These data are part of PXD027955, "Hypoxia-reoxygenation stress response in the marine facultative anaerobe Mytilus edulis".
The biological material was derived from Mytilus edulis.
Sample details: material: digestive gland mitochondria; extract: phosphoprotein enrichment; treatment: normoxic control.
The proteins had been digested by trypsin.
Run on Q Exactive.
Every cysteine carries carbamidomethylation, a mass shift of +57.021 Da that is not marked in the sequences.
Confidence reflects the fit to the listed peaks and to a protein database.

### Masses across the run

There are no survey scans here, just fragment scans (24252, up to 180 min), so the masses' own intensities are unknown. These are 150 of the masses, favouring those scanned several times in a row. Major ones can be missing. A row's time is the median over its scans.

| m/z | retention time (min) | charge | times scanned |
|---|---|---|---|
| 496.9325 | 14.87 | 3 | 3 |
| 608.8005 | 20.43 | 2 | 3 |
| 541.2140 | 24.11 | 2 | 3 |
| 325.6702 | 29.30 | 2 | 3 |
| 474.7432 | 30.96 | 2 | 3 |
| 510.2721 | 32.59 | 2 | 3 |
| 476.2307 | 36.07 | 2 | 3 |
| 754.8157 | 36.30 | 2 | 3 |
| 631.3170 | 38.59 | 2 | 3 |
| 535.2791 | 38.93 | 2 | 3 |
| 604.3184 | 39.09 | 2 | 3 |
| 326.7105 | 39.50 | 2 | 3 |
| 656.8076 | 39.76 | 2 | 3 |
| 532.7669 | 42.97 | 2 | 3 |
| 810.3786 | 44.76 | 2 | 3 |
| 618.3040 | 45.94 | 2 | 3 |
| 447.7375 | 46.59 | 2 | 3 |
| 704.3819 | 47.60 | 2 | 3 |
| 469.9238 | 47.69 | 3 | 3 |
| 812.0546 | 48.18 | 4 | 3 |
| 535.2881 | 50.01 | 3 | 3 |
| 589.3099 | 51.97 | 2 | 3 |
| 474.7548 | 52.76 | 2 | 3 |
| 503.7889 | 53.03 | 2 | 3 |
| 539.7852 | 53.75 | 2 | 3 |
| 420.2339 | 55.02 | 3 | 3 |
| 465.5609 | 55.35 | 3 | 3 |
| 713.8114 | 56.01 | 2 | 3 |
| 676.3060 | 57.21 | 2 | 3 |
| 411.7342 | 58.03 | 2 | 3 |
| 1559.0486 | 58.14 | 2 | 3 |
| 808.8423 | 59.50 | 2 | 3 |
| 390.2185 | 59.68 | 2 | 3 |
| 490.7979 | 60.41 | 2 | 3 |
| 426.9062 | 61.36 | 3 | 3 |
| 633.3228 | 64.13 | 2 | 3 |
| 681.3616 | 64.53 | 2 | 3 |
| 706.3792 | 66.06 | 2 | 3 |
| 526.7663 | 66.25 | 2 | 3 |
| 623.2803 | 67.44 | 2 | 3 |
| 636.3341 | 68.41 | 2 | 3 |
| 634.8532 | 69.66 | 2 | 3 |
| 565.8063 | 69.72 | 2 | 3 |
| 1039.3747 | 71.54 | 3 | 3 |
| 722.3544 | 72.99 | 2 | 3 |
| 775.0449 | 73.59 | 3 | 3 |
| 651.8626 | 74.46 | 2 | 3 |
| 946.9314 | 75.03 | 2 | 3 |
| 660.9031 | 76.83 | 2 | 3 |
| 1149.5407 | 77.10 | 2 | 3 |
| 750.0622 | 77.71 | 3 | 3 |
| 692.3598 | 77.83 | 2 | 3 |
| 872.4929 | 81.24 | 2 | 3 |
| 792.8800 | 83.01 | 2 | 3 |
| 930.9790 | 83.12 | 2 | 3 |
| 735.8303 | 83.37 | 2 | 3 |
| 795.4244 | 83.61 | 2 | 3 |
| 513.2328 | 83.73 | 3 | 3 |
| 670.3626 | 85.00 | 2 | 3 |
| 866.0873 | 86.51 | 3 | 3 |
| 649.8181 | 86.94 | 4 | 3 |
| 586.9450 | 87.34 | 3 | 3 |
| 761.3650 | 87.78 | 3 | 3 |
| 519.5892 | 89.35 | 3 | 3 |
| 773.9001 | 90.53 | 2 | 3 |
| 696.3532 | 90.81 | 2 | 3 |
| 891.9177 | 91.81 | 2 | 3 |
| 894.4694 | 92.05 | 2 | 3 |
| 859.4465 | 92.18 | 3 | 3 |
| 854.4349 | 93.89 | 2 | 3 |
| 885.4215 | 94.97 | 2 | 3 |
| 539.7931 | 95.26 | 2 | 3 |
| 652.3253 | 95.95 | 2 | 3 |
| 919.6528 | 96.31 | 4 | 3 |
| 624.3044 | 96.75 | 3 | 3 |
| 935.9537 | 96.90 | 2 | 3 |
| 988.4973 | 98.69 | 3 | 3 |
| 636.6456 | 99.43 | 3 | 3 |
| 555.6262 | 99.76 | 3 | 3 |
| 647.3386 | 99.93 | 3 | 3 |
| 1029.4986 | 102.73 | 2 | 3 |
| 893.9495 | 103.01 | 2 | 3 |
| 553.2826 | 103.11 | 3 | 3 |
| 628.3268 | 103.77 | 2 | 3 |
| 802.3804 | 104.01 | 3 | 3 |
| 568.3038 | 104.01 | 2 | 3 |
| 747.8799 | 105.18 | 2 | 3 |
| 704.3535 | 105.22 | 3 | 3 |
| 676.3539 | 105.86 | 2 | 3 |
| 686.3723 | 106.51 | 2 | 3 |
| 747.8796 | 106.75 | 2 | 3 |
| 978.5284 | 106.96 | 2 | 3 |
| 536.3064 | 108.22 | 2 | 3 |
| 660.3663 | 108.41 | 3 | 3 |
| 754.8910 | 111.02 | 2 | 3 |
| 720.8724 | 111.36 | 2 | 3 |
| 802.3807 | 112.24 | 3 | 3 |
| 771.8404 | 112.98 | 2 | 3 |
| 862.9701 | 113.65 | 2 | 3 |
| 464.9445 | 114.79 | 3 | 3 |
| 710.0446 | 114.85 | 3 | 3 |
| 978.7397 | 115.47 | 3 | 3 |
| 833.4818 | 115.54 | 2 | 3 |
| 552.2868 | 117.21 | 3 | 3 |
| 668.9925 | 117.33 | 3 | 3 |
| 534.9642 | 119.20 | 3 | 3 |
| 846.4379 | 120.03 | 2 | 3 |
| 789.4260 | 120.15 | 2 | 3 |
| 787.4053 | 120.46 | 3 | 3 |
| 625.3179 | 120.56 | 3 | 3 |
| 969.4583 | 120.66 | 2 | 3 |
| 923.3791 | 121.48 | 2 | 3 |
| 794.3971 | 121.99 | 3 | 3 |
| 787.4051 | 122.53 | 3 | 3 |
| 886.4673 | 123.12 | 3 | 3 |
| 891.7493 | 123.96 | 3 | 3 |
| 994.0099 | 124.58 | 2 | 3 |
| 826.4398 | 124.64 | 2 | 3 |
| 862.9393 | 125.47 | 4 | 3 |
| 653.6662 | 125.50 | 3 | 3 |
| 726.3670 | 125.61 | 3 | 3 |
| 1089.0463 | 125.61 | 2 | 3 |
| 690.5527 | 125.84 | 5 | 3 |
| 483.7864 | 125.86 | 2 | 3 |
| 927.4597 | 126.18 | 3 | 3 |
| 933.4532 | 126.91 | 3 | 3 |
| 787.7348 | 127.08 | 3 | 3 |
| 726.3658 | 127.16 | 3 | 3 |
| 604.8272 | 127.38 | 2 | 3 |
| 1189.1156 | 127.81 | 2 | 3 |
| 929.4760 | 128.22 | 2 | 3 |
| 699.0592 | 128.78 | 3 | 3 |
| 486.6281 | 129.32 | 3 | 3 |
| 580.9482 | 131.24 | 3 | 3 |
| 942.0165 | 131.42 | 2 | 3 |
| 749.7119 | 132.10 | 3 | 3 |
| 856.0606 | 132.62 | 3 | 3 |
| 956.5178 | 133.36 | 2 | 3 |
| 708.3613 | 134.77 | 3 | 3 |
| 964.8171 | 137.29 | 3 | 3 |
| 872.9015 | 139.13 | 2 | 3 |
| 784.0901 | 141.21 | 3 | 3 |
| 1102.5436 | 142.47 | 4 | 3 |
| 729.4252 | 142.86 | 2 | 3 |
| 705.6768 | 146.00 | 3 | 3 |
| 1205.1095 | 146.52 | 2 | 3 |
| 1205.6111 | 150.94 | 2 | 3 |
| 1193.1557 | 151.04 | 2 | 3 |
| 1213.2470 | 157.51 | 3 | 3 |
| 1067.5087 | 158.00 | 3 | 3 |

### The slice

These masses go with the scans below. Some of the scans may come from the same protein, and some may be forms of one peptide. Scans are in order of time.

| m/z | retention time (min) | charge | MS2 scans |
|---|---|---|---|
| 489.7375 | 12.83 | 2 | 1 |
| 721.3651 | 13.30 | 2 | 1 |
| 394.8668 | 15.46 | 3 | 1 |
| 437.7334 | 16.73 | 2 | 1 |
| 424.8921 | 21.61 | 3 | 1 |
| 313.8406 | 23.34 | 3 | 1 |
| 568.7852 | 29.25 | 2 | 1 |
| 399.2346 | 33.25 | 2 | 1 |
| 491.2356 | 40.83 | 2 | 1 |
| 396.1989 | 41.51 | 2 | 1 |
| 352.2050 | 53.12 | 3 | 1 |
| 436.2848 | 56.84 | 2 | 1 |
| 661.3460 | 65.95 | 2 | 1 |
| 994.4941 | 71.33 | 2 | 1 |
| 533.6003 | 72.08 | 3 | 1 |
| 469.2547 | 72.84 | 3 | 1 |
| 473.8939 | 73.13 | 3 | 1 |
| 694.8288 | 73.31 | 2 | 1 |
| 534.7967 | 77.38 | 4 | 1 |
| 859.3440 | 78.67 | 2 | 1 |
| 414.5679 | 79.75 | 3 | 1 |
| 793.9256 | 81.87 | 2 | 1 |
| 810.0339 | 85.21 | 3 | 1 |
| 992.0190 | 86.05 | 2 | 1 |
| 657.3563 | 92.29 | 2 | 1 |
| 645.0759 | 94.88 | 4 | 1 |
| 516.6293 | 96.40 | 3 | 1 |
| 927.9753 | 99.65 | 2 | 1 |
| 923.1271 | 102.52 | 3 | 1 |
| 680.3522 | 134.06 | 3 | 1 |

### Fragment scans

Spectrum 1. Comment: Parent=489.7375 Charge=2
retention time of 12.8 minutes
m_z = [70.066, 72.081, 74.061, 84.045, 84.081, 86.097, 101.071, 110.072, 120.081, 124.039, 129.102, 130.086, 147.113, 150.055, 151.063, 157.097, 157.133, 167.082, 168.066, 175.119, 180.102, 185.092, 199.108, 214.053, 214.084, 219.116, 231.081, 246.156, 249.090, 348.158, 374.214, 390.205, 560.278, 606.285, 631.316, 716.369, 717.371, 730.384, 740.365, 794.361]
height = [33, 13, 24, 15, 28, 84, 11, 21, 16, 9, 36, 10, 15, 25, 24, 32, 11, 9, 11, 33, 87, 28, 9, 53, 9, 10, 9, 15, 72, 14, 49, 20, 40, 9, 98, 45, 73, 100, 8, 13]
Leading candidate: TM(+15.99)VAADAQR (confidence 99%)
Peak labels: 72.08 imm V, 74.06 a1, 84.05 imm Q-NH3, 101.07 imm Q, 175.12 y1, 185.09 b2-CH4SO, 231.08 b2-H2O, 249.09 b2, 348.16 b3, 374.21 y3, 560.28 y5, 631.32 y6, 730.38 y7

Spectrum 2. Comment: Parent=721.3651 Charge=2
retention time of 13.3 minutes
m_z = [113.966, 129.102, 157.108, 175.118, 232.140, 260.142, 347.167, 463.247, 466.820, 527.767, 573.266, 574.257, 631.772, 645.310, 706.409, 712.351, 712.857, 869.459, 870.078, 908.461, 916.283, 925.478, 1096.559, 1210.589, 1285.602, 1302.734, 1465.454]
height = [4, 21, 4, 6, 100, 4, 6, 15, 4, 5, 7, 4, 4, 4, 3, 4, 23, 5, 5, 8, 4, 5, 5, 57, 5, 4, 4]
Leading candidate: MKQEPVRPEDGR (confidence 99%)
Peak labels: 157.11 y1-H2O, 175.12 y1, 232.14 y2, 260.14 b2, 347.17 y3, 463.25 y8 2+, 527.77 y9 2+, 573.27 y5, 712.35 prec-H2O 2+, 712.86 prec-NH3 2+, 869.46 b7, 908.46 y8-NH3, 925.48 y8, 1210.59 b10

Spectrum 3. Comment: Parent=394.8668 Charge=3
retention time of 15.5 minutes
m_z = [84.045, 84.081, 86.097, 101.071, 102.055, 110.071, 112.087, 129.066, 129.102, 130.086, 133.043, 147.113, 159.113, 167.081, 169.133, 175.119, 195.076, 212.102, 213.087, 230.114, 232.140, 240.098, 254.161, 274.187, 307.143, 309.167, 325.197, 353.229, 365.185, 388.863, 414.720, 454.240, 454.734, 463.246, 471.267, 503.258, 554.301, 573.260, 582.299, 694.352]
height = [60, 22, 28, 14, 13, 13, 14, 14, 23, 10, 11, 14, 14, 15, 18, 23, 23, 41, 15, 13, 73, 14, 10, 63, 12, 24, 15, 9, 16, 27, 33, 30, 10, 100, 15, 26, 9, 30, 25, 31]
Compared with scan 2, the neutral mass is about 259.14 Da lighter. Recurring here: that scan's y1, y2, y5 and y8 2+.
Leading candidate: QEPVRPEDGR (confidence 99%)
Peak labels: 84.05 imm E-H2O, 101.07 a1, 102.06 imm E, 112.09 imm R-NH3, 175.12 y1, 230.11 a2, 232.14 y2, 240.10 b2-H2O, 309.17 y8 3+, 353.23 int(PVR), 365.19 y6 2+, 388.86 prec-H2O 3+, 414.72 y7 2+, 454.24 y8-H2O 2+, 454.73 y8-NH3 2+, 463.25 y8 2+, 573.26 y5, 694.35 int(PVRPED)

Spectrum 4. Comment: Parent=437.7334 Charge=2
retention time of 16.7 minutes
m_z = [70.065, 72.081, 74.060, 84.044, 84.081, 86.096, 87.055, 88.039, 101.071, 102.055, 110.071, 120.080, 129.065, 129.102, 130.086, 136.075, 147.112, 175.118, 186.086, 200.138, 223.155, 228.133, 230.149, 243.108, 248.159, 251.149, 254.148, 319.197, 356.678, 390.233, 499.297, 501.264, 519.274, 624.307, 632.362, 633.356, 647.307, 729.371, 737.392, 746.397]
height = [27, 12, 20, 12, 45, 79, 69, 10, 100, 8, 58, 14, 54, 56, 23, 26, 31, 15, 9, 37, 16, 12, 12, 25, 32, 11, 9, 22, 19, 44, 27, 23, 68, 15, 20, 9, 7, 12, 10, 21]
Leading candidate: GANIEAATK (confidence 99%)
Peak labels: 74.06 imm T, 84.04 imm E-H2O, 84.08 imm K-NH3, 86.10 imm L/I, 87.06 imm N, 101.07 a2, 102.06 imm E, 129.07 b2, 129.10 y1-H2O, 130.09 y1-NH3, 147.11 y1, 186.09 int(AN), 200.14 int(NI-CO), 228.13 int(NI), 230.15 y2-H2O, 243.11 b3, 248.16 y2, 319.20 y3, 390.23 y4, 501.26 y5-H2O, 519.27 y5, 632.36 y6, 729.37 y7-NH3, 746.40 y7

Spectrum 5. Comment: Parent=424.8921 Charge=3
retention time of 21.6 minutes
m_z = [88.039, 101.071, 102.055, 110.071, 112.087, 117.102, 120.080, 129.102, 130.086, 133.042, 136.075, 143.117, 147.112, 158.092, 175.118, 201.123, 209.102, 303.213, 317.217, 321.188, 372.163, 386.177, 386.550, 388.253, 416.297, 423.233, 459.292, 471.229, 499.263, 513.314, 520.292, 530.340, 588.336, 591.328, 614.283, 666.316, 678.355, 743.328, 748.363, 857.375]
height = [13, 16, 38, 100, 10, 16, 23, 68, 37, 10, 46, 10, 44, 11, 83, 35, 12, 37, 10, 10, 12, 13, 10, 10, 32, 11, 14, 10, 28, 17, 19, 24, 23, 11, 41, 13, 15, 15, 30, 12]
Leading candidate: DLRNDENIKR (confidence 99%)
Peak labels: 88.04 a1, 102.06 imm E, 112.09 imm R-NH3, 158.09 y1-NH3, 175.12 y1, 201.12 a2, 303.21 y2, 321.19 y5-H2O 2+, 372.16 b6 2+, 386.18 int(RND), 386.55 y9 3+, 416.30 y3, 499.26 b4, 513.31 y4-NH3, 530.34 y4, 614.28 b5, 743.33 b6, 857.38 b7

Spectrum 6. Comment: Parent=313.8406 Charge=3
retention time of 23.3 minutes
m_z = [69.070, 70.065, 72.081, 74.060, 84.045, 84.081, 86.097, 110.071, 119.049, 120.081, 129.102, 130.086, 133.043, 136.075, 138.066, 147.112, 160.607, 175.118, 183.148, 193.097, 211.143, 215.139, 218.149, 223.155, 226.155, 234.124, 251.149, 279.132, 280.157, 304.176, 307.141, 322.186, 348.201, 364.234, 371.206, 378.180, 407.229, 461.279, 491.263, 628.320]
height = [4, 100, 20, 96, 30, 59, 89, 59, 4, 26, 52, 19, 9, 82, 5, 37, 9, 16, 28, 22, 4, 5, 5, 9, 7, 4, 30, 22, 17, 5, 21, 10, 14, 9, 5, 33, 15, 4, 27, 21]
Leading candidate: TPLHIACK (confidence 99%)
Peak labels: 70.07 imm P, 74.06 y1 2+, 84.08 imm K-NH3, 86.10 imm L/I, 110.07 imm H, 129.10 y1-H2O, 130.09 y1-NH3, 133.04 imm C(cam), 147.11 y1, 183.15 int(PL-CO), 211.14 int(PL), 223.16 int(LH-CO), 251.15 int(LH), 280.16 y7 3+, 307.14 y2, 322.19 int(HIA), 348.20 int(PLH), 364.23 int(LHI), 371.21 y6 2+, 378.18 y3, 491.26 y4, 628.32 y5

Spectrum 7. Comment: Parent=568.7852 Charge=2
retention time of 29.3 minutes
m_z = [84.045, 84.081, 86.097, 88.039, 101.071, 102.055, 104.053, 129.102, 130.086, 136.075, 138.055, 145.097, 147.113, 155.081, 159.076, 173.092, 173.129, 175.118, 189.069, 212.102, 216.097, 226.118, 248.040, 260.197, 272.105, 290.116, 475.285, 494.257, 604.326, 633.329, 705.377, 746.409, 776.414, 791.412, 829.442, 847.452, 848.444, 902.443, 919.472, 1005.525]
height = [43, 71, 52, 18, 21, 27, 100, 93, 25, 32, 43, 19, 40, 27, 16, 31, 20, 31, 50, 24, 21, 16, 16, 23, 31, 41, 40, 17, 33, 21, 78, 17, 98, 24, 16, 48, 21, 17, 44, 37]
Leading candidate: MGTAATESQLK (confidence 99%)
Peak labels: 84.05 imm E-H2O, 84.08 imm K-NH3, 86.10 imm L/I, 101.07 imm Q, 102.06 imm E, 104.05 imm M, 129.10 y1-H2O, 130.09 y1-NH3, 145.10 int(TA-CO), 147.11 y1, 155.08 int(TA-H2O), 159.08 int(GT), 173.09 int(TA), 189.07 b2, 216.10 int(SQ), 260.20 y2, 272.11 b3-H2O, 290.12 b3, 475.29 y4, 494.26 y10-H2O 2+, 604.33 y5, 705.38 y6, 776.41 y7, 829.44 y8-H2O, 847.45 y8, 1005.53 y10

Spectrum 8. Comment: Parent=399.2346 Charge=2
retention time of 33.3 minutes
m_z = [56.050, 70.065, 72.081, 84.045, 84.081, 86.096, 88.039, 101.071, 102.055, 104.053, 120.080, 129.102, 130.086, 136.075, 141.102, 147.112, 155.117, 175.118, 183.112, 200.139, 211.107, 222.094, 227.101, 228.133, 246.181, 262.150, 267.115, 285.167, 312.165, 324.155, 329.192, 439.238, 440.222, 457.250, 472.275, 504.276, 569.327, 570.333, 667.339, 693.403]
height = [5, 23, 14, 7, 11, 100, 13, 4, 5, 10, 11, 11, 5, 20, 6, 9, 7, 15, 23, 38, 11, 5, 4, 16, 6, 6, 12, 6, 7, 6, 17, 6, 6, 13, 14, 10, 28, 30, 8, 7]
Leading candidate: NLIQPGR (confidence 99%)
Peak labels: 70.07 imm P, 84.05 imm Q-NH3, 86.10 imm L/I, 101.07 imm Q, 175.12 y1, 200.14 a2, 211.11 b2-NH3, 228.13 b2, 312.17 y3-NH3, 329.19 y3, 439.24 y4-H2O, 440.22 y4-NH3, 457.25 y4, 570.33 y5

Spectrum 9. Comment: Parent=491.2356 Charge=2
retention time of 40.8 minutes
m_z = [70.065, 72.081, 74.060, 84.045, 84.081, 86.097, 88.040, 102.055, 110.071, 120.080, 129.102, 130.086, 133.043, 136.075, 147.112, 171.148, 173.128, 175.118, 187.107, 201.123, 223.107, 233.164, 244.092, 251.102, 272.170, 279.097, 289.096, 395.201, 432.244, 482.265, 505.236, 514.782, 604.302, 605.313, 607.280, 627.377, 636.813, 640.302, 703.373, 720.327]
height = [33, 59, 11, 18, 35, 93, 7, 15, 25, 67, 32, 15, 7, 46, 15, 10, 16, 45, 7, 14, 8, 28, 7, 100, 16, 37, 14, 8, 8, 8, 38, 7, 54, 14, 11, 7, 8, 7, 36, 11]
Leading candidate: DYVVTNDR (confidence 99%)
Peak labels: 72.08 imm V, 74.06 imm T, 88.04 a1, 136.08 imm Y, 173.13 int(VT-CO), 175.12 y1, 201.12 int(VT), 251.10 a2, 279.10 b2, 505.24 y4, 604.30 y5, 703.37 y6

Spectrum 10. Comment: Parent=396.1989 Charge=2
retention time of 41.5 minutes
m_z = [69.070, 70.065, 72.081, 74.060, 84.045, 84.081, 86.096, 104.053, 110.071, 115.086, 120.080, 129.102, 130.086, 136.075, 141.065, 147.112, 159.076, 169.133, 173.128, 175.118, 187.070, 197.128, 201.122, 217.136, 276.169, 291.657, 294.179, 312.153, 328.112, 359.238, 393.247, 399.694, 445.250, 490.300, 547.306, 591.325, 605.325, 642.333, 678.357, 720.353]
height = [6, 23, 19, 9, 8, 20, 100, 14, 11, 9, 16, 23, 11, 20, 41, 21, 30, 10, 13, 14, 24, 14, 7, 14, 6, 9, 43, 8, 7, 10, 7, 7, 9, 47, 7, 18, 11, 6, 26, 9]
Leading candidate: ADDPVFK (confidence 99%)
Peak labels: 70.07 imm P, 72.08 imm V, 84.08 imm K-NH3, 120.08 imm F, 129.10 y1-H2O, 130.09 y1-NH3, 147.11 y1, 159.08 a2, 187.07 b2, 276.17 y2-H2O, 294.18 y2, 312.15 int(DPV), 328.11 int(DDP), 393.25 y3, 490.30 y4, 605.33 y5, 720.35 y6

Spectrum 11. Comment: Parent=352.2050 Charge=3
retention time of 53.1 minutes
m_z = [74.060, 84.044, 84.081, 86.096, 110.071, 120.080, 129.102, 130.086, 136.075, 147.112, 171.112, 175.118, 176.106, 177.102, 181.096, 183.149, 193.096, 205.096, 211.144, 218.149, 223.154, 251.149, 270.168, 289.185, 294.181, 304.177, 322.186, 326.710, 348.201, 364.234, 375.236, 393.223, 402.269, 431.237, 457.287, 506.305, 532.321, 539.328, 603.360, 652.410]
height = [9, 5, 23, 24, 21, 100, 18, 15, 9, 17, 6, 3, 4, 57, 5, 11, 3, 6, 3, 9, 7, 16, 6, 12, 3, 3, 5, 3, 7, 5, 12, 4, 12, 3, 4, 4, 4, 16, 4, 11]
Leading candidate: GFTPLHIAAK (confidence 99%)
Peak labels: 74.06 y1 2+, 84.08 imm K-NH3, 86.10 imm L/I, 110.07 imm H, 120.08 imm F, 129.10 y1-H2O, 130.09 y1-NH3, 147.11 y1, 177.10 a2, 183.15 int(PL-CO), 205.10 b2, 211.14 int(PL), 218.15 y2, 223.15 int(LH-CO), 251.15 int(LH), 270.17 y5 2+, 289.19 y3, 322.19 int(HIA), 326.71 y6 2+, 348.20 int(PLH), 364.23 int(LHI), 375.24 y7 2+, 393.22 int(HIAA), 402.27 y4, 532.32 int(PLHIA), 539.33 y5, 603.36 int(PLHIAA), 652.41 y6

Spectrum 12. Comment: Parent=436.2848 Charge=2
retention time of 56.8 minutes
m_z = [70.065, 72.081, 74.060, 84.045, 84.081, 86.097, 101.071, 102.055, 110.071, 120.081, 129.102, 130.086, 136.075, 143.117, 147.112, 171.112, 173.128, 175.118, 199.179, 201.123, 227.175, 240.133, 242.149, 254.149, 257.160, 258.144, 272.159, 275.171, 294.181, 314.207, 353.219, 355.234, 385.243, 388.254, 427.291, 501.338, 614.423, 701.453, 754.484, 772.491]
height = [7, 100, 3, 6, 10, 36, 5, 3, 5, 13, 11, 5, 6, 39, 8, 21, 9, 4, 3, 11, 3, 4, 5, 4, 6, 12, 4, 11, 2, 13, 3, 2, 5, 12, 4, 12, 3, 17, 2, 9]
Leading candidate: VASLLLQK (confidence 99%)
Peak labels: 72.08 imm V, 84.05 imm Q-NH3, 84.08 imm K-NH3, 86.10 imm L/I, 101.07 imm Q, 129.10 y1-H2O, 130.09 y1-NH3, 143.12 a2, 147.11 y1, 171.11 b2, 173.13 int(SL-CO), 199.18 int(LL-CO), 201.12 int(SL), 227.18 int(LL), 240.13 b3-H2O, 242.15 int(LQ), 254.15 int(ASL-H2O), 257.16 y2-H2O, 258.14 b3, 272.16 int(ASL), 275.17 y2, 314.21 int(SLL), 353.22 b4-H2O, 355.23 int(LLQ), 385.24 int(ASLL), 388.25 y3, 427.29 int(SLLL), 501.34 y4, 614.42 y5, 701.45 y6, 754.48 y7-H2O, 772.49 y7

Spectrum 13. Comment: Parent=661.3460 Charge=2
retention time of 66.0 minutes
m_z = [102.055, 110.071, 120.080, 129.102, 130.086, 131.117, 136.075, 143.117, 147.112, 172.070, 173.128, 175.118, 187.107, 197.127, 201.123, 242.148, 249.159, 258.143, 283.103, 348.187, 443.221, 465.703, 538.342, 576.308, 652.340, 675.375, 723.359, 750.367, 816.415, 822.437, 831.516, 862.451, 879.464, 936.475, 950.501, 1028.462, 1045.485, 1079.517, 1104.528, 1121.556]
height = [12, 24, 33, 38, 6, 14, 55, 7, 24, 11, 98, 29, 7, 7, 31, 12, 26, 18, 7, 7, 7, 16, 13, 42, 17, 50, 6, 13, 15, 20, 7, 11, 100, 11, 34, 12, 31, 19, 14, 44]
Leading candidate: SLGNAGFVSNSIR (confidence 99%)
Peak labels: 120.08 imm F, 172.07 int(GN), 173.13 a2, 175.12 y1, 187.11 int(VS), 201.12 b2, 258.14 b3, 443.22 b5, 576.31 y5, 652.34 prec-H2O 2+, 675.38 y6, 822.44 y7, 879.46 y8, 950.50 y9, 1104.53 y11-NH3, 1121.56 y11

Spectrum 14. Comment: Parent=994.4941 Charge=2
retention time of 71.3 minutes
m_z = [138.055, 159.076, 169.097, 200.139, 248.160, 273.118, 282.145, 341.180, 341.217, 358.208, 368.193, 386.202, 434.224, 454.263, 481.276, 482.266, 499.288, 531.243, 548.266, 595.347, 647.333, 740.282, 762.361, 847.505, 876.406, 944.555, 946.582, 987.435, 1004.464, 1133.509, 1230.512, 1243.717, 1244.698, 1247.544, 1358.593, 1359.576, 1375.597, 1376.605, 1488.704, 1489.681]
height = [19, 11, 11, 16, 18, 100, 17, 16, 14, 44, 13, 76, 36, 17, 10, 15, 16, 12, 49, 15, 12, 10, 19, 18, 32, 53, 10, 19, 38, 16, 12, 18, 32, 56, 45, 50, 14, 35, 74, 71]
Leading candidate: SANLLLQNEQNDVNGETK picked at isotope +1 (confidence 99%)
Peak labels: 159.08 b2, 248.16 y2, 273.12 b3, 341.22 int(NLL), 358.21 a4, 368.19 b4-H2O, 386.20 b4, 434.22 y4, 481.28 b5-H2O, 482.27 b5-NH3, 499.29 b5, 531.24 y5-NH3, 548.27 y5, 595.35 b6-NH3, 647.33 y6, 762.36 y7, 876.41 y8, 987.44 y9-NH3, 1004.46 y9, 1133.51 y10, 1230.51 y11-NH3, 1247.54 y11, 1358.59 y12-NH3, 1375.60 y12, 1376.61 y12 isotope, 1488.70 y13

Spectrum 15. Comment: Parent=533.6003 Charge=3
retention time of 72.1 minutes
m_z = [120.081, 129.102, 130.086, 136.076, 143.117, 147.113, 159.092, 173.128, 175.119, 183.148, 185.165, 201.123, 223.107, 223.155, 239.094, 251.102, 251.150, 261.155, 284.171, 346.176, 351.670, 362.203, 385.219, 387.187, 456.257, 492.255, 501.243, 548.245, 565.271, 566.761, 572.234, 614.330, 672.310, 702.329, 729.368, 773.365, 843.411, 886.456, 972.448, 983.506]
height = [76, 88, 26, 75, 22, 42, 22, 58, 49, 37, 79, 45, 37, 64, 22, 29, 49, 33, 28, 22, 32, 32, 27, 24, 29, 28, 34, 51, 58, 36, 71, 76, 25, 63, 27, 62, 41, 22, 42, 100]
Leading candidate: LVEDGLENSWATHK (confidence 99%)
Peak labels: 129.10 y1-H2O, 130.09 y1-NH3, 147.11 y1, 159.09 imm W, 185.17 a2, 284.17 y2, 385.22 y3, 456.26 y4, 729.37 y6, 843.41 y7, 972.45 y8

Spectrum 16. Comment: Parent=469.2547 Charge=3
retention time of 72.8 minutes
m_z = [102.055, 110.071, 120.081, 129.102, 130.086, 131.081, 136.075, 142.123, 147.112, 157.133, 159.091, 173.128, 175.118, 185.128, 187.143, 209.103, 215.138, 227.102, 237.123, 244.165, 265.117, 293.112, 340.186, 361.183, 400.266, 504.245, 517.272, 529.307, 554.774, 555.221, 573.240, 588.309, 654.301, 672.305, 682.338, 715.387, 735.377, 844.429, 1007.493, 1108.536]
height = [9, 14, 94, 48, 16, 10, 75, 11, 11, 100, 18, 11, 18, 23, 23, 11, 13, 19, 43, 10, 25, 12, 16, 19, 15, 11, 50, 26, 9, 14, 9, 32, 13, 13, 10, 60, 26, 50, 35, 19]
Leading candidate: AILTYEWERPK (confidence 99%)
Peak labels: 102.06 imm E, 129.10 y1-H2O, 130.09 y1-NH3, 136.08 imm Y, 147.11 y1, 157.13 a2, 159.09 imm W, 185.13 b2, 187.14 int(LT-CO), 215.14 int(LT), 237.12 int(TY-CO), 244.17 y2, 265.12 int(TY), 293.11 int(YE), 400.27 y3, 504.25 y7 2+, 529.31 y4, 554.77 y8 2+, 715.39 y5, 844.43 y6, 1007.49 y7, 1108.54 y8

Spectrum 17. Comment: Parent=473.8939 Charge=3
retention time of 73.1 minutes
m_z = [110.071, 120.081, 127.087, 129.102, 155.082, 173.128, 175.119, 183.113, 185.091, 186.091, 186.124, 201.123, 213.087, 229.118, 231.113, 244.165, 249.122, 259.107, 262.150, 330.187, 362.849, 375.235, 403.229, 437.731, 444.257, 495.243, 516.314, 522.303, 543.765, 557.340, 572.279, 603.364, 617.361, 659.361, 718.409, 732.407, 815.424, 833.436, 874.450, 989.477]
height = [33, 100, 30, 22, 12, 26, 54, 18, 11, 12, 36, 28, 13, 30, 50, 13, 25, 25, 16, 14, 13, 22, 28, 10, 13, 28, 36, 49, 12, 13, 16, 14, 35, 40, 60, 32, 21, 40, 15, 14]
Leading candidate: EFGPDSQHFLSR (confidence 99%)
Peak labels: 110.07 imm H, 120.08 imm F, 127.09 int(GP-CO), 155.08 int(GP), 173.13 int(LS-CO), 175.12 y1, 183.11 int(LS-H2O), 185.09 int(PD-CO), 201.12 int(LS), 213.09 int(PD), 249.12 a2, 259.11 b2-H2O, 262.15 y2, 330.19 y5 2+, 362.85 y9 3+, 375.24 y3, 437.73 y7 2+, 495.24 y8 2+, 522.30 y4, 543.77 y9 2+, 572.28 y10 2+, 659.36 y5, 874.45 y7, 989.48 y8

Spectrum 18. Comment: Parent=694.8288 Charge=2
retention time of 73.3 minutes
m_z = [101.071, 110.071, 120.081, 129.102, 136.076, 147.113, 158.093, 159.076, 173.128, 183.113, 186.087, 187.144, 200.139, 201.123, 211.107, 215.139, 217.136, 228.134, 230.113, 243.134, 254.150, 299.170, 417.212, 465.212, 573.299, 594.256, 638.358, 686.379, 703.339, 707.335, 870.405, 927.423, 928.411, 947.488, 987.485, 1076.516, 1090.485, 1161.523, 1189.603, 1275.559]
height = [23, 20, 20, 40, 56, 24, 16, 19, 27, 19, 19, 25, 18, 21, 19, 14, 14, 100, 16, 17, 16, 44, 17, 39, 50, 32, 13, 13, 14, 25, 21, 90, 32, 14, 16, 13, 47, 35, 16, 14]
Leading candidate: INAYGYLECSAK (confidence 99%)
Peak labels: 129.10 y1-H2O, 136.08 imm Y, 147.11 y1, 158.09 int(NA-CO), 159.08 int(SA), 186.09 int(NA), 200.14 a2, 201.12 y2-NH3, 211.11 b2-NH3, 215.14 int(LE-CO), 228.13 b2, 243.13 int(LE), 299.17 b3, 465.21 y4, 594.26 y5, 707.34 y6, 870.41 y7, 927.42 y8, 1090.49 y9, 1161.52 y10, 1275.56 y11

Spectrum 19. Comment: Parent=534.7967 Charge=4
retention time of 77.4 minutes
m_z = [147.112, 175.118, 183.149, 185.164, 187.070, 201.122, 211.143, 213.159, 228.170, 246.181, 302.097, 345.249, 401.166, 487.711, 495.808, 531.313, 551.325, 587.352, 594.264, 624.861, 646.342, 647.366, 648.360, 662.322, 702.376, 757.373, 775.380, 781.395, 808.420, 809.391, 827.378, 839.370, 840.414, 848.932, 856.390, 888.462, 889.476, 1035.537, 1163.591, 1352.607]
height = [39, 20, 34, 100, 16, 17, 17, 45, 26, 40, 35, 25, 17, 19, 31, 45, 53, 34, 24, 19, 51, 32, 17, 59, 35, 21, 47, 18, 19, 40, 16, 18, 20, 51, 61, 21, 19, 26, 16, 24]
Leading candidate: VLVKPIEGHQFLEDGEVVK (confidence 99%)
Peak labels: 147.11 y1, 183.15 int(PI-CO), 185.16 a2, 187.07 int(EG), 211.14 int(PI), 213.16 b2, 228.17 y2-H2O, 246.18 y2, 302.10 int(EDG), 345.25 y3, 401.17 int(DGEV), 531.31 y5, 551.33 b10 2+, 624.86 b11 2+, 646.34 y6, 662.32 int(PIEGHQ), 757.37 y7-H2O, 775.38 y7, 840.41 y15-NH3 2+, 848.93 y15 2+, 888.46 y8, 1035.54 y9, 1163.59 y10

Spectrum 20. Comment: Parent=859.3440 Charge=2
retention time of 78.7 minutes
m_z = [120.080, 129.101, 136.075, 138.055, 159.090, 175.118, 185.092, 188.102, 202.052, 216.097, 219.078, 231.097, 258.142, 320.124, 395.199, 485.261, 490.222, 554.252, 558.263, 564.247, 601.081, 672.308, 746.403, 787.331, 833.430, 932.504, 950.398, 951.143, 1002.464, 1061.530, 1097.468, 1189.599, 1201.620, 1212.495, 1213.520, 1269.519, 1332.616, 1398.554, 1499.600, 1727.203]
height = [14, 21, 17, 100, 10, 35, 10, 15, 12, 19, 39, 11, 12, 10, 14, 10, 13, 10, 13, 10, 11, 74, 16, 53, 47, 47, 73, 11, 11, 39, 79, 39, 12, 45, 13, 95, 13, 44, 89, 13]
Leading candidate: AM(+15.99)TEGDFYDNYGYR (confidence 99%)
Peak labels: 120.08 imm F, 136.08 imm Y, 175.12 y1, 219.08 b2, 231.10 int(TE), 320.12 b3, 395.20 y3, 558.26 y4, 672.31 y5, 787.33 y6, 950.40 y7, 1097.47 y8, 1212.50 y9, 1269.52 y10, 1398.55 y11, 1499.60 y12

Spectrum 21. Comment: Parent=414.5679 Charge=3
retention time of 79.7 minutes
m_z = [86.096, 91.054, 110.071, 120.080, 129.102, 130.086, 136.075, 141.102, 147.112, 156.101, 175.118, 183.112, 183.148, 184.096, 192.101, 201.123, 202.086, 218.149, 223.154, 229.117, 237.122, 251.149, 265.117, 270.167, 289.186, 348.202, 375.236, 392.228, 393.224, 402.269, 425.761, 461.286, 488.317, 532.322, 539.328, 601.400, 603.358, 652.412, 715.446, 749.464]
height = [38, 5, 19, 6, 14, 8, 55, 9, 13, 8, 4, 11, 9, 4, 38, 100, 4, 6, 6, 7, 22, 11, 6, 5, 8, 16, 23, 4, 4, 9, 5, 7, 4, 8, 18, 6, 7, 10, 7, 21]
Leading candidate: DLYTPLHIAAK (confidence 99%)
Peak labels: 86.10 imm L/I, 110.07 imm H, 129.10 y1-H2O, 130.09 y1-NH3, 136.08 imm Y, 147.11 y1, 201.12 a2, 218.15 y2, 223.15 int(LH-CO), 229.12 b2, 237.12 int(YT-CO), 251.15 int(LH), 265.12 int(YT), 270.17 y5 2+, 289.19 y3, 348.20 int(PLH), 375.24 y7 2+, 393.22 int(HIAA), 402.27 y4, 425.76 y8 2+, 461.29 int(PLHI), 532.32 int(PLHIA), 539.33 y5, 603.36 int(PLHIAA), 652.41 y6, 749.46 y7

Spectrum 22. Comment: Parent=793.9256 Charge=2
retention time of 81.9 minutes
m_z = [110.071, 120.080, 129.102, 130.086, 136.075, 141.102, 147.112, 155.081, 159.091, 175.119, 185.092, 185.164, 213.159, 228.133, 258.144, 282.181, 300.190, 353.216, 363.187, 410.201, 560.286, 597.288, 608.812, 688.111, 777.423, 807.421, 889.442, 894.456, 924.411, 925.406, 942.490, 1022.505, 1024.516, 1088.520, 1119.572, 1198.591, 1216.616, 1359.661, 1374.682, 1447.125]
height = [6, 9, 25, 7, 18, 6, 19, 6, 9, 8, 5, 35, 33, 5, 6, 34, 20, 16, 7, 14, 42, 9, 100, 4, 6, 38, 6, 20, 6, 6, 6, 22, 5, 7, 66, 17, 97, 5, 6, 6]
Leading candidate: VLSAPPGASPISFSEK (confidence 99%)
Peak labels: 120.08 imm F, 129.10 y1-H2O, 130.09 y1-NH3, 147.11 y1, 155.08 int(PG), 185.09 int(SP), 185.16 a2, 213.16 b2, 258.14 y2-H2O, 282.18 b3-H2O, 300.19 b3, 353.22 b4-H2O, 363.19 y3, 410.20 int(PPGAS), 560.29 y11 2+, 597.29 y5, 608.81 y12 2+, 807.42 y7, 894.46 y8, 1022.51 y10, 1119.57 y11, 1198.59 y12-H2O, 1216.62 y12, 1374.68 y14

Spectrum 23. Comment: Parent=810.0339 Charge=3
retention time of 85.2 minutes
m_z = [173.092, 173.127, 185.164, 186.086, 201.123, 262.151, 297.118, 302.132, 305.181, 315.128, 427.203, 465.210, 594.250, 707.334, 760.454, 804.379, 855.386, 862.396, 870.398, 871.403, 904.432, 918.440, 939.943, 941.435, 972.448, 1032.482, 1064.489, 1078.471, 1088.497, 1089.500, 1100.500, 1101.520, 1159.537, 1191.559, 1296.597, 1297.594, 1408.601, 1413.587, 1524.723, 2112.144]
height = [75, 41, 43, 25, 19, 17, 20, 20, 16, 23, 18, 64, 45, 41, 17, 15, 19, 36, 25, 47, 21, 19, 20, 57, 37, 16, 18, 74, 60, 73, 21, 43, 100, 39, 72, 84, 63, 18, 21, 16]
Leading candidate: TAEGQAM(+15.99)AENIHAFAYLECSAK (confidence 99%)
Peak labels: 173.09 b2, 186.09 int(GQ), 201.12 y2-NH3, 297.12 int(EGQ-H2O), 302.13 b3, 305.18 y3, 315.13 int(EGQ), 427.20 int(HAFA), 465.21 y4, 594.25 y5, 707.33 y6, 862.40 y15 2+, 870.40 y7, 941.44 y8, 1088.50 y9, 1089.50 y9 isotope, 1159.54 y10, 1296.60 y11, 1297.59 y11 isotope

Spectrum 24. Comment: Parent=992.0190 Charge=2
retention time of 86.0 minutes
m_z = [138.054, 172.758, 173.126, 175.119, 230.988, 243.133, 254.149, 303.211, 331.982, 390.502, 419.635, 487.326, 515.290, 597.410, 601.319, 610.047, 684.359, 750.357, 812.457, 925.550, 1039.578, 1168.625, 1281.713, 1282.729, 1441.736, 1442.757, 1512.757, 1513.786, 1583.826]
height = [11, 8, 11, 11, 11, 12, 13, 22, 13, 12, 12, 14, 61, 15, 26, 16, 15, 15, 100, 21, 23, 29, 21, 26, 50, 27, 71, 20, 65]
Leading candidate: ASIQAACLENLPSLPDRK (confidence 99%)
Peak labels: 243.13 int(LE), 254.15 b3-H2O, 303.21 y2, 515.29 y4, 812.46 y7, 925.55 y8, 1039.58 y9, 1168.63 y10, 1281.71 y11, 1441.74 y12, 1512.76 y13, 1583.83 y14

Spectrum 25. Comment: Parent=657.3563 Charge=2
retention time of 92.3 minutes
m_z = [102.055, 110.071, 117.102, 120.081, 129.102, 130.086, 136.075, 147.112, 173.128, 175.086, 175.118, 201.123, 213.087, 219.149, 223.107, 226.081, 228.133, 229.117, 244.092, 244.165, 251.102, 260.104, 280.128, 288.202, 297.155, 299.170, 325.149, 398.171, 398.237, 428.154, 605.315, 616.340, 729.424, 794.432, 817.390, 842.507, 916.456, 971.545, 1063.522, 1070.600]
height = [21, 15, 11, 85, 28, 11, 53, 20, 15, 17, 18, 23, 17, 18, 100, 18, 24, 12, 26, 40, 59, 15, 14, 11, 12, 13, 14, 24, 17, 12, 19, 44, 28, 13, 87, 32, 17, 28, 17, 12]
Leading candidate: ENVELLAQELR (confidence 99%)
Peak labels: 102.06 a1, 175.12 y1, 226.08 b2-H2O, 244.09 b2, 288.20 y2, 325.15 b3-H2O, 616.34 y5, 729.42 y6, 842.51 y7, 971.55 y8
Probable second peptide in the scan: SYFVPDLSEEK, 2+, precursor 657.32. Ions: 147.11 y1, 251.10 b2, 398.17 b3, 605.32 y5, 817.39 y7, 916.46 y8, 1063.52 y9

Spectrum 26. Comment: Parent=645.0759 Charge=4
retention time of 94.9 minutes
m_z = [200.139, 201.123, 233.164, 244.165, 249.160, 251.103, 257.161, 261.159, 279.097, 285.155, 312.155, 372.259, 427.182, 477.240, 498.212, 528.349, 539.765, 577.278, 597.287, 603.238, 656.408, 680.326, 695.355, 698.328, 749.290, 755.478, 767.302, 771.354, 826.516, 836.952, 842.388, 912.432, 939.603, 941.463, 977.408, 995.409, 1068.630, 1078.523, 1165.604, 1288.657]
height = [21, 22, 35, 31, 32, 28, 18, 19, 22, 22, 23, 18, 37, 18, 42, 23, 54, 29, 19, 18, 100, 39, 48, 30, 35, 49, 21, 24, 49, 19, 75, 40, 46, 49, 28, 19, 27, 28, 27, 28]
Leading candidate: APVDDVTVDYLTPLHVAGHCGNVK (confidence 90%)
Peak labels: 312.16 int(PVD), 427.18 int(PVDD), 498.21 b5, 539.77 y10 2+, 577.28 y5, 597.29 b6, 680.33 b7-H2O, 695.36 y13 2+, 698.33 b7, 771.35 y7, 842.39 y8, 912.43 b9, 941.46 y9, 1078.52 y10, 1288.66 y12

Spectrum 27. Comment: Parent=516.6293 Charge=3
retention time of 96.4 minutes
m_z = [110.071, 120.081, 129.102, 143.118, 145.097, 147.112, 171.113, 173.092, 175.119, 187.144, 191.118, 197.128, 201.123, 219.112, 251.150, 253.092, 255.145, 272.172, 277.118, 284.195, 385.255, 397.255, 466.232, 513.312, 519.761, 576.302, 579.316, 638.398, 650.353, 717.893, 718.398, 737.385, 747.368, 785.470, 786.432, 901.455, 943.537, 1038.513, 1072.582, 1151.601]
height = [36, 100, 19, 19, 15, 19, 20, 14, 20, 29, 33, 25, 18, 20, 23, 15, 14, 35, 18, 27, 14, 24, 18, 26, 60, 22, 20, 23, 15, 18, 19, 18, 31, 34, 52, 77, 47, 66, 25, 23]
Leading candidate: LGLLLHDCLQIPR (confidence 99%)
Peak labels: 110.07 imm H, 143.12 a2, 171.11 b2, 175.12 y1, 251.15 int(LH), 253.09 int(HD), 255.15 y2-NH3, 272.17 y2, 284.20 b3, 385.26 y3, 513.31 y4, 519.76 y8 2+, 576.30 y9 2+, 717.89 y12 2+, 718.40 y12 2+ isotope, 786.43 y6, 901.46 y7, 1038.51 y8, 1151.60 y9

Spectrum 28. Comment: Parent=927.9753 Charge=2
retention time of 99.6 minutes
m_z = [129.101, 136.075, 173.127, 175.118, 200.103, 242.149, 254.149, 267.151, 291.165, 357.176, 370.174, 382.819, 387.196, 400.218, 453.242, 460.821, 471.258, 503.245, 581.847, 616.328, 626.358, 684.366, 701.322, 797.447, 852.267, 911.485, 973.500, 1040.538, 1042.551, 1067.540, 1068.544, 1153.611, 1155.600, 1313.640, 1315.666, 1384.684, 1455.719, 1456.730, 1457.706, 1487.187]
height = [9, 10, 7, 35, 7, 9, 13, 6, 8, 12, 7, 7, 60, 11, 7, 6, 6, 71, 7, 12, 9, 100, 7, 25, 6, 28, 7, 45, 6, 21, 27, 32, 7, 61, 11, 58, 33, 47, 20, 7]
Relative to scan 24, this peptide measures about 128.09 Da lighter. Moved by the same mass: scan 24's y2 to 175.12 (y1 here), y4 to 387.20 (y3 here), y7 to 684.37 (y6 here), y8 to 797.45 (y7 here), y9 to 911.49 (y8 here).
Leading candidate: ASIQAACLENLPSLPDR (confidence 99%)
Peak labels: 175.12 y1, 200.10 int(QA), 242.15 int(IQ), 254.15 b3-H2O, 357.18 int(LEN), 370.17 y3-NH3, 387.20 y3, 400.22 b4, 453.24 b5-H2O, 471.26 b5, 684.37 y6, 797.45 y7, 911.49 y8, 1040.54 y9, 1153.61 y10, 1313.64 y11, 1384.68 y12, 1455.72 y13, 1456.73 y13 isotope

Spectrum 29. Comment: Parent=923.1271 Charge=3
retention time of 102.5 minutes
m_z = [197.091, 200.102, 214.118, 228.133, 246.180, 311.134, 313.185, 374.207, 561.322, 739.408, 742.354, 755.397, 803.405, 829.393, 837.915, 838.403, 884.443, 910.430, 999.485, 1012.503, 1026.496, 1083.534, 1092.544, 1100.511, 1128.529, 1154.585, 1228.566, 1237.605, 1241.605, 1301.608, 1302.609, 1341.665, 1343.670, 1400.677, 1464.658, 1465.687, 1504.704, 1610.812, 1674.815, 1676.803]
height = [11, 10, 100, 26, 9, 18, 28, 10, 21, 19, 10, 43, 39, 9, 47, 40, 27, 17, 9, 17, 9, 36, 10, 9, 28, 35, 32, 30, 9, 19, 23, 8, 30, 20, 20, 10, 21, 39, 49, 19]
Leading candidate: VNVQAQFGFTPLYM(+15.99)AAQEGHSEVVK picked at isotope +1 (confidence 98%)
Peak labels: 197.09 b2-NH3, 200.10 int(QA), 214.12 b2, 228.13 int(VQ), 246.18 y2, 313.19 b3, 374.21 int(PLY), 561.32 y5, 755.40 y7, 829.39 y15-NH3 2+, 837.92 y15 2+, 884.44 y8, 1012.50 y9, 1083.53 y10, 1092.54 b10, 1154.59 y11, 1237.61 y12-CH4SO, 1301.61 y12, 1302.61 y12 isotope, 1400.68 y13-CH4SO, 1464.66 y13, 1610.81 y15-CH4SO, 1674.82 y15

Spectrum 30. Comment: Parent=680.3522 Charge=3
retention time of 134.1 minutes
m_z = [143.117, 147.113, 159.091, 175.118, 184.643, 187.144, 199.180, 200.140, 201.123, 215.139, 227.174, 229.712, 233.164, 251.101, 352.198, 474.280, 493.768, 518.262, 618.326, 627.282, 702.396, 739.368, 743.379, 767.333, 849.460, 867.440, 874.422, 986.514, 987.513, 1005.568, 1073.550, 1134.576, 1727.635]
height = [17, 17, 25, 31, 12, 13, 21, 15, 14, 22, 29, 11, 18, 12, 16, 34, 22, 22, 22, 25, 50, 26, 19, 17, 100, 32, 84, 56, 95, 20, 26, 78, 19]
Leading candidate: AN(+0.98)GRPEIQVSHFLDWLR (confidence 90%)
Peak labels: 159.09 imm W, 175.12 y1, 474.28 y3, 493.77 y7 2+, 518.26 b10-H2O 2+, 618.33 y15 3+, 702.40 y5, 739.37 b7, 849.46 y6, 867.44 b8, 986.51 y7, 1073.55 y8

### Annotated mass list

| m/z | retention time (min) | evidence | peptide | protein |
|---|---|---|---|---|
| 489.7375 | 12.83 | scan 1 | TM(+15.99)VAADAQR | Dystrophin, isoforms A/C/F/G/H,Dystrophin-related protein 2,Utrophin,Dystrophin,Dystrophin, isoform E,Dystrophin, isoform B,Dystrophin, isoform D (A0A8S3QP07) |
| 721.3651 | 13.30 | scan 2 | MKQEPVRPEDGR | RHOA (A0A8S3U317) |
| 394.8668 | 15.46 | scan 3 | QEPVRPEDGR | RHOA (A0A8S3U317) |
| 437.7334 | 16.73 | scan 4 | GANIEAATK | ANK (A0A8S3VL63) |
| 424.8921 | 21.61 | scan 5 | DLRNDENIKR | RHOA (A0A8S3U317) |
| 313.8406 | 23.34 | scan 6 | TPLHIACK | ANK (A0A8S3VL63) |
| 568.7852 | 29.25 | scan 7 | MGTAATESQLK | Allantoate amidinohydrolase (A0A8S3VM00) |
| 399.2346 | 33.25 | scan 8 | NLIQPGR | Allantoate amidinohydrolase (A0A8S3VM00) |
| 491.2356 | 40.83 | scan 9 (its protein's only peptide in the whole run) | DYVVTNDR | alpha-L-fucosidase (A0A8S3Q868) (rests on one peptide) |
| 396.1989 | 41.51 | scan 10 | ADDPVFK | Allantoate amidinohydrolase (A0A8S3VM00) |
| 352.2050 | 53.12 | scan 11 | GFTPLHIAAK | ANK (A0A8S3VL63) |
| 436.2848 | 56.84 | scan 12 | VASLLLQK | ANK (A0A8S3VL63) |
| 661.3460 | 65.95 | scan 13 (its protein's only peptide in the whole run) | SLGNAGFVSNSIR | a variant or close relative of Vitellogenin domain-containing protein (A0A8S3RR39) (rests on one peptide) |
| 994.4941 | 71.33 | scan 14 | SANLLLQNEQNDVNGETK picked at isotope +1 | ANK (A0A8S3VL63) |
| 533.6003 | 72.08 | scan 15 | LVEDGLENSWATHK | alanine--glyoxylate transaminase (A0A8S3T2C7) |
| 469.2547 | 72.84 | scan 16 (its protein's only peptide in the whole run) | AILTYEWERPK | Protein NATD1 (A0A8S3SWA7) (rests on one peptide) |
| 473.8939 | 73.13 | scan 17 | EFGPDSQHFLSR | Dystrophin, isoforms A/C/F/G/H,Dystrophin-related protein 2,Utrophin,Dystrophin,Dystrophin, isoform E,Dystrophin, isoform B,Dystrophin, isoform D (A0A8S3QP07) |
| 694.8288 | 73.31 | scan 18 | INAYGYLECSAK | RHOA (A0A8S3U317) |
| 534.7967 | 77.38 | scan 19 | VLVKPIEGHQFLEDGEVVK | Uncharacterized protein (A0A8S3SGX1) |
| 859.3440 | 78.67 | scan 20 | AM(+15.99)TEGDFYDNYGYR | Uncharacterized protein (A0A8S3SGX1) |
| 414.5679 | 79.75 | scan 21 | DLYTPLHIAAK | ANK (A0A8S3VL63) |
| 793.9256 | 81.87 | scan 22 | VLSAPPGASPISFSEK | alanine--glyoxylate transaminase (A0A8S3T2C7) |
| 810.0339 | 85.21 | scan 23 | TAEGQAM(+15.99)AENIHAFAYLECSAK | a variant or close relative of RHOA (A0A8S3U317) |
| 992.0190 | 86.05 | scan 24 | ASIQAACLENLPSLPDRK | Allantoate amidinohydrolase (A0A8S3VM00) |
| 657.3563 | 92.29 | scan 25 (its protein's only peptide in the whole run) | ENVELLAQELR | Vacuolar protein sorting-associated protein 45 (A0A8S3RYV7) (rests on one peptide) |
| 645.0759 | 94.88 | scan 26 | APVDDVTVDYLTPLHVAGHCGNVK | ANK (A0A8S3VL63) |
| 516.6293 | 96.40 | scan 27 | LGLLLHDCLQIPR | Dystrophin, isoforms A/C/F/G/H,Dystrophin-related protein 2,Utrophin,Dystrophin,Dystrophin, isoform E,Dystrophin, isoform B,Dystrophin, isoform D (A0A8S3QP07) |
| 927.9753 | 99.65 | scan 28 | ASIQAACLENLPSLPDR | Allantoate amidinohydrolase (A0A8S3VM00) |
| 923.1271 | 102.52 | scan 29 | VNVQAQFGFTPLYM(+15.99)AAQEGHSEVVK picked at isotope +1 | ANK (A0A8S3VL63) |
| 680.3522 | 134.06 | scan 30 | AN(+0.98)GRPEIQVSHFLDWLR | Dystrophin, isoforms A/C/F/G/H,Dystrophin-related protein 2,Utrophin,Dystrophin,Dystrophin, isoform E,Dystrophin, isoform B,Dystrophin, isoform D (A0A8S3QP07) |

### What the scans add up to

- Scans 1, 17, 27 and 30: 4 peptides of Dystrophin, isoforms A/C/F/G/H,Dystrophin-related protein 2,Utrophin,Dystrophin,Dystrophin, isoform E,Dystrophin, isoform B,Dystrophin, isoform D (MEDL_12106, A0A8S3QP07). These scans cover residues 43-51, 329-340, 477-489 and 513-529 of its 930 residues.
- Scans 2, 3, 5, 18 and 23: 5 peptides of RHOA (MEDL_52839, A0A8S3U317) or of its close relatives.
- Scans 4, 6, 11, 12, 14, 21, 26 and 29: 8 peptides of ANK (MEDL_67026, A0A8S3VL63). These scans cover residues 80-88, 116-140, 200-217, 352-375, 396-403, 525-535, 559-568 and 574-581 of its 1274 residues.
- Scans 7, 8, 10, 24 and 28: 5 peptides of Allantoate amidinohydrolase (MEDL_66158, A0A8S3VM00). These scans cover residues 47-53, 108-125, 128-138 and 236-242 of its 388 residues.
- Scans 15 and 22: 2 peptides of alanine--glyoxylate transaminase (MEDL_37906, A0A8S3T2C7). These scans cover residues 94-109 and 163-176 of its 277 residues.
- Scans 19 and 20: 2 peptides of Uncharacterized protein (MEDL_33236, A0A8S3SGX1). These scans cover residues 58-76 and 238-251 of its 342 residues.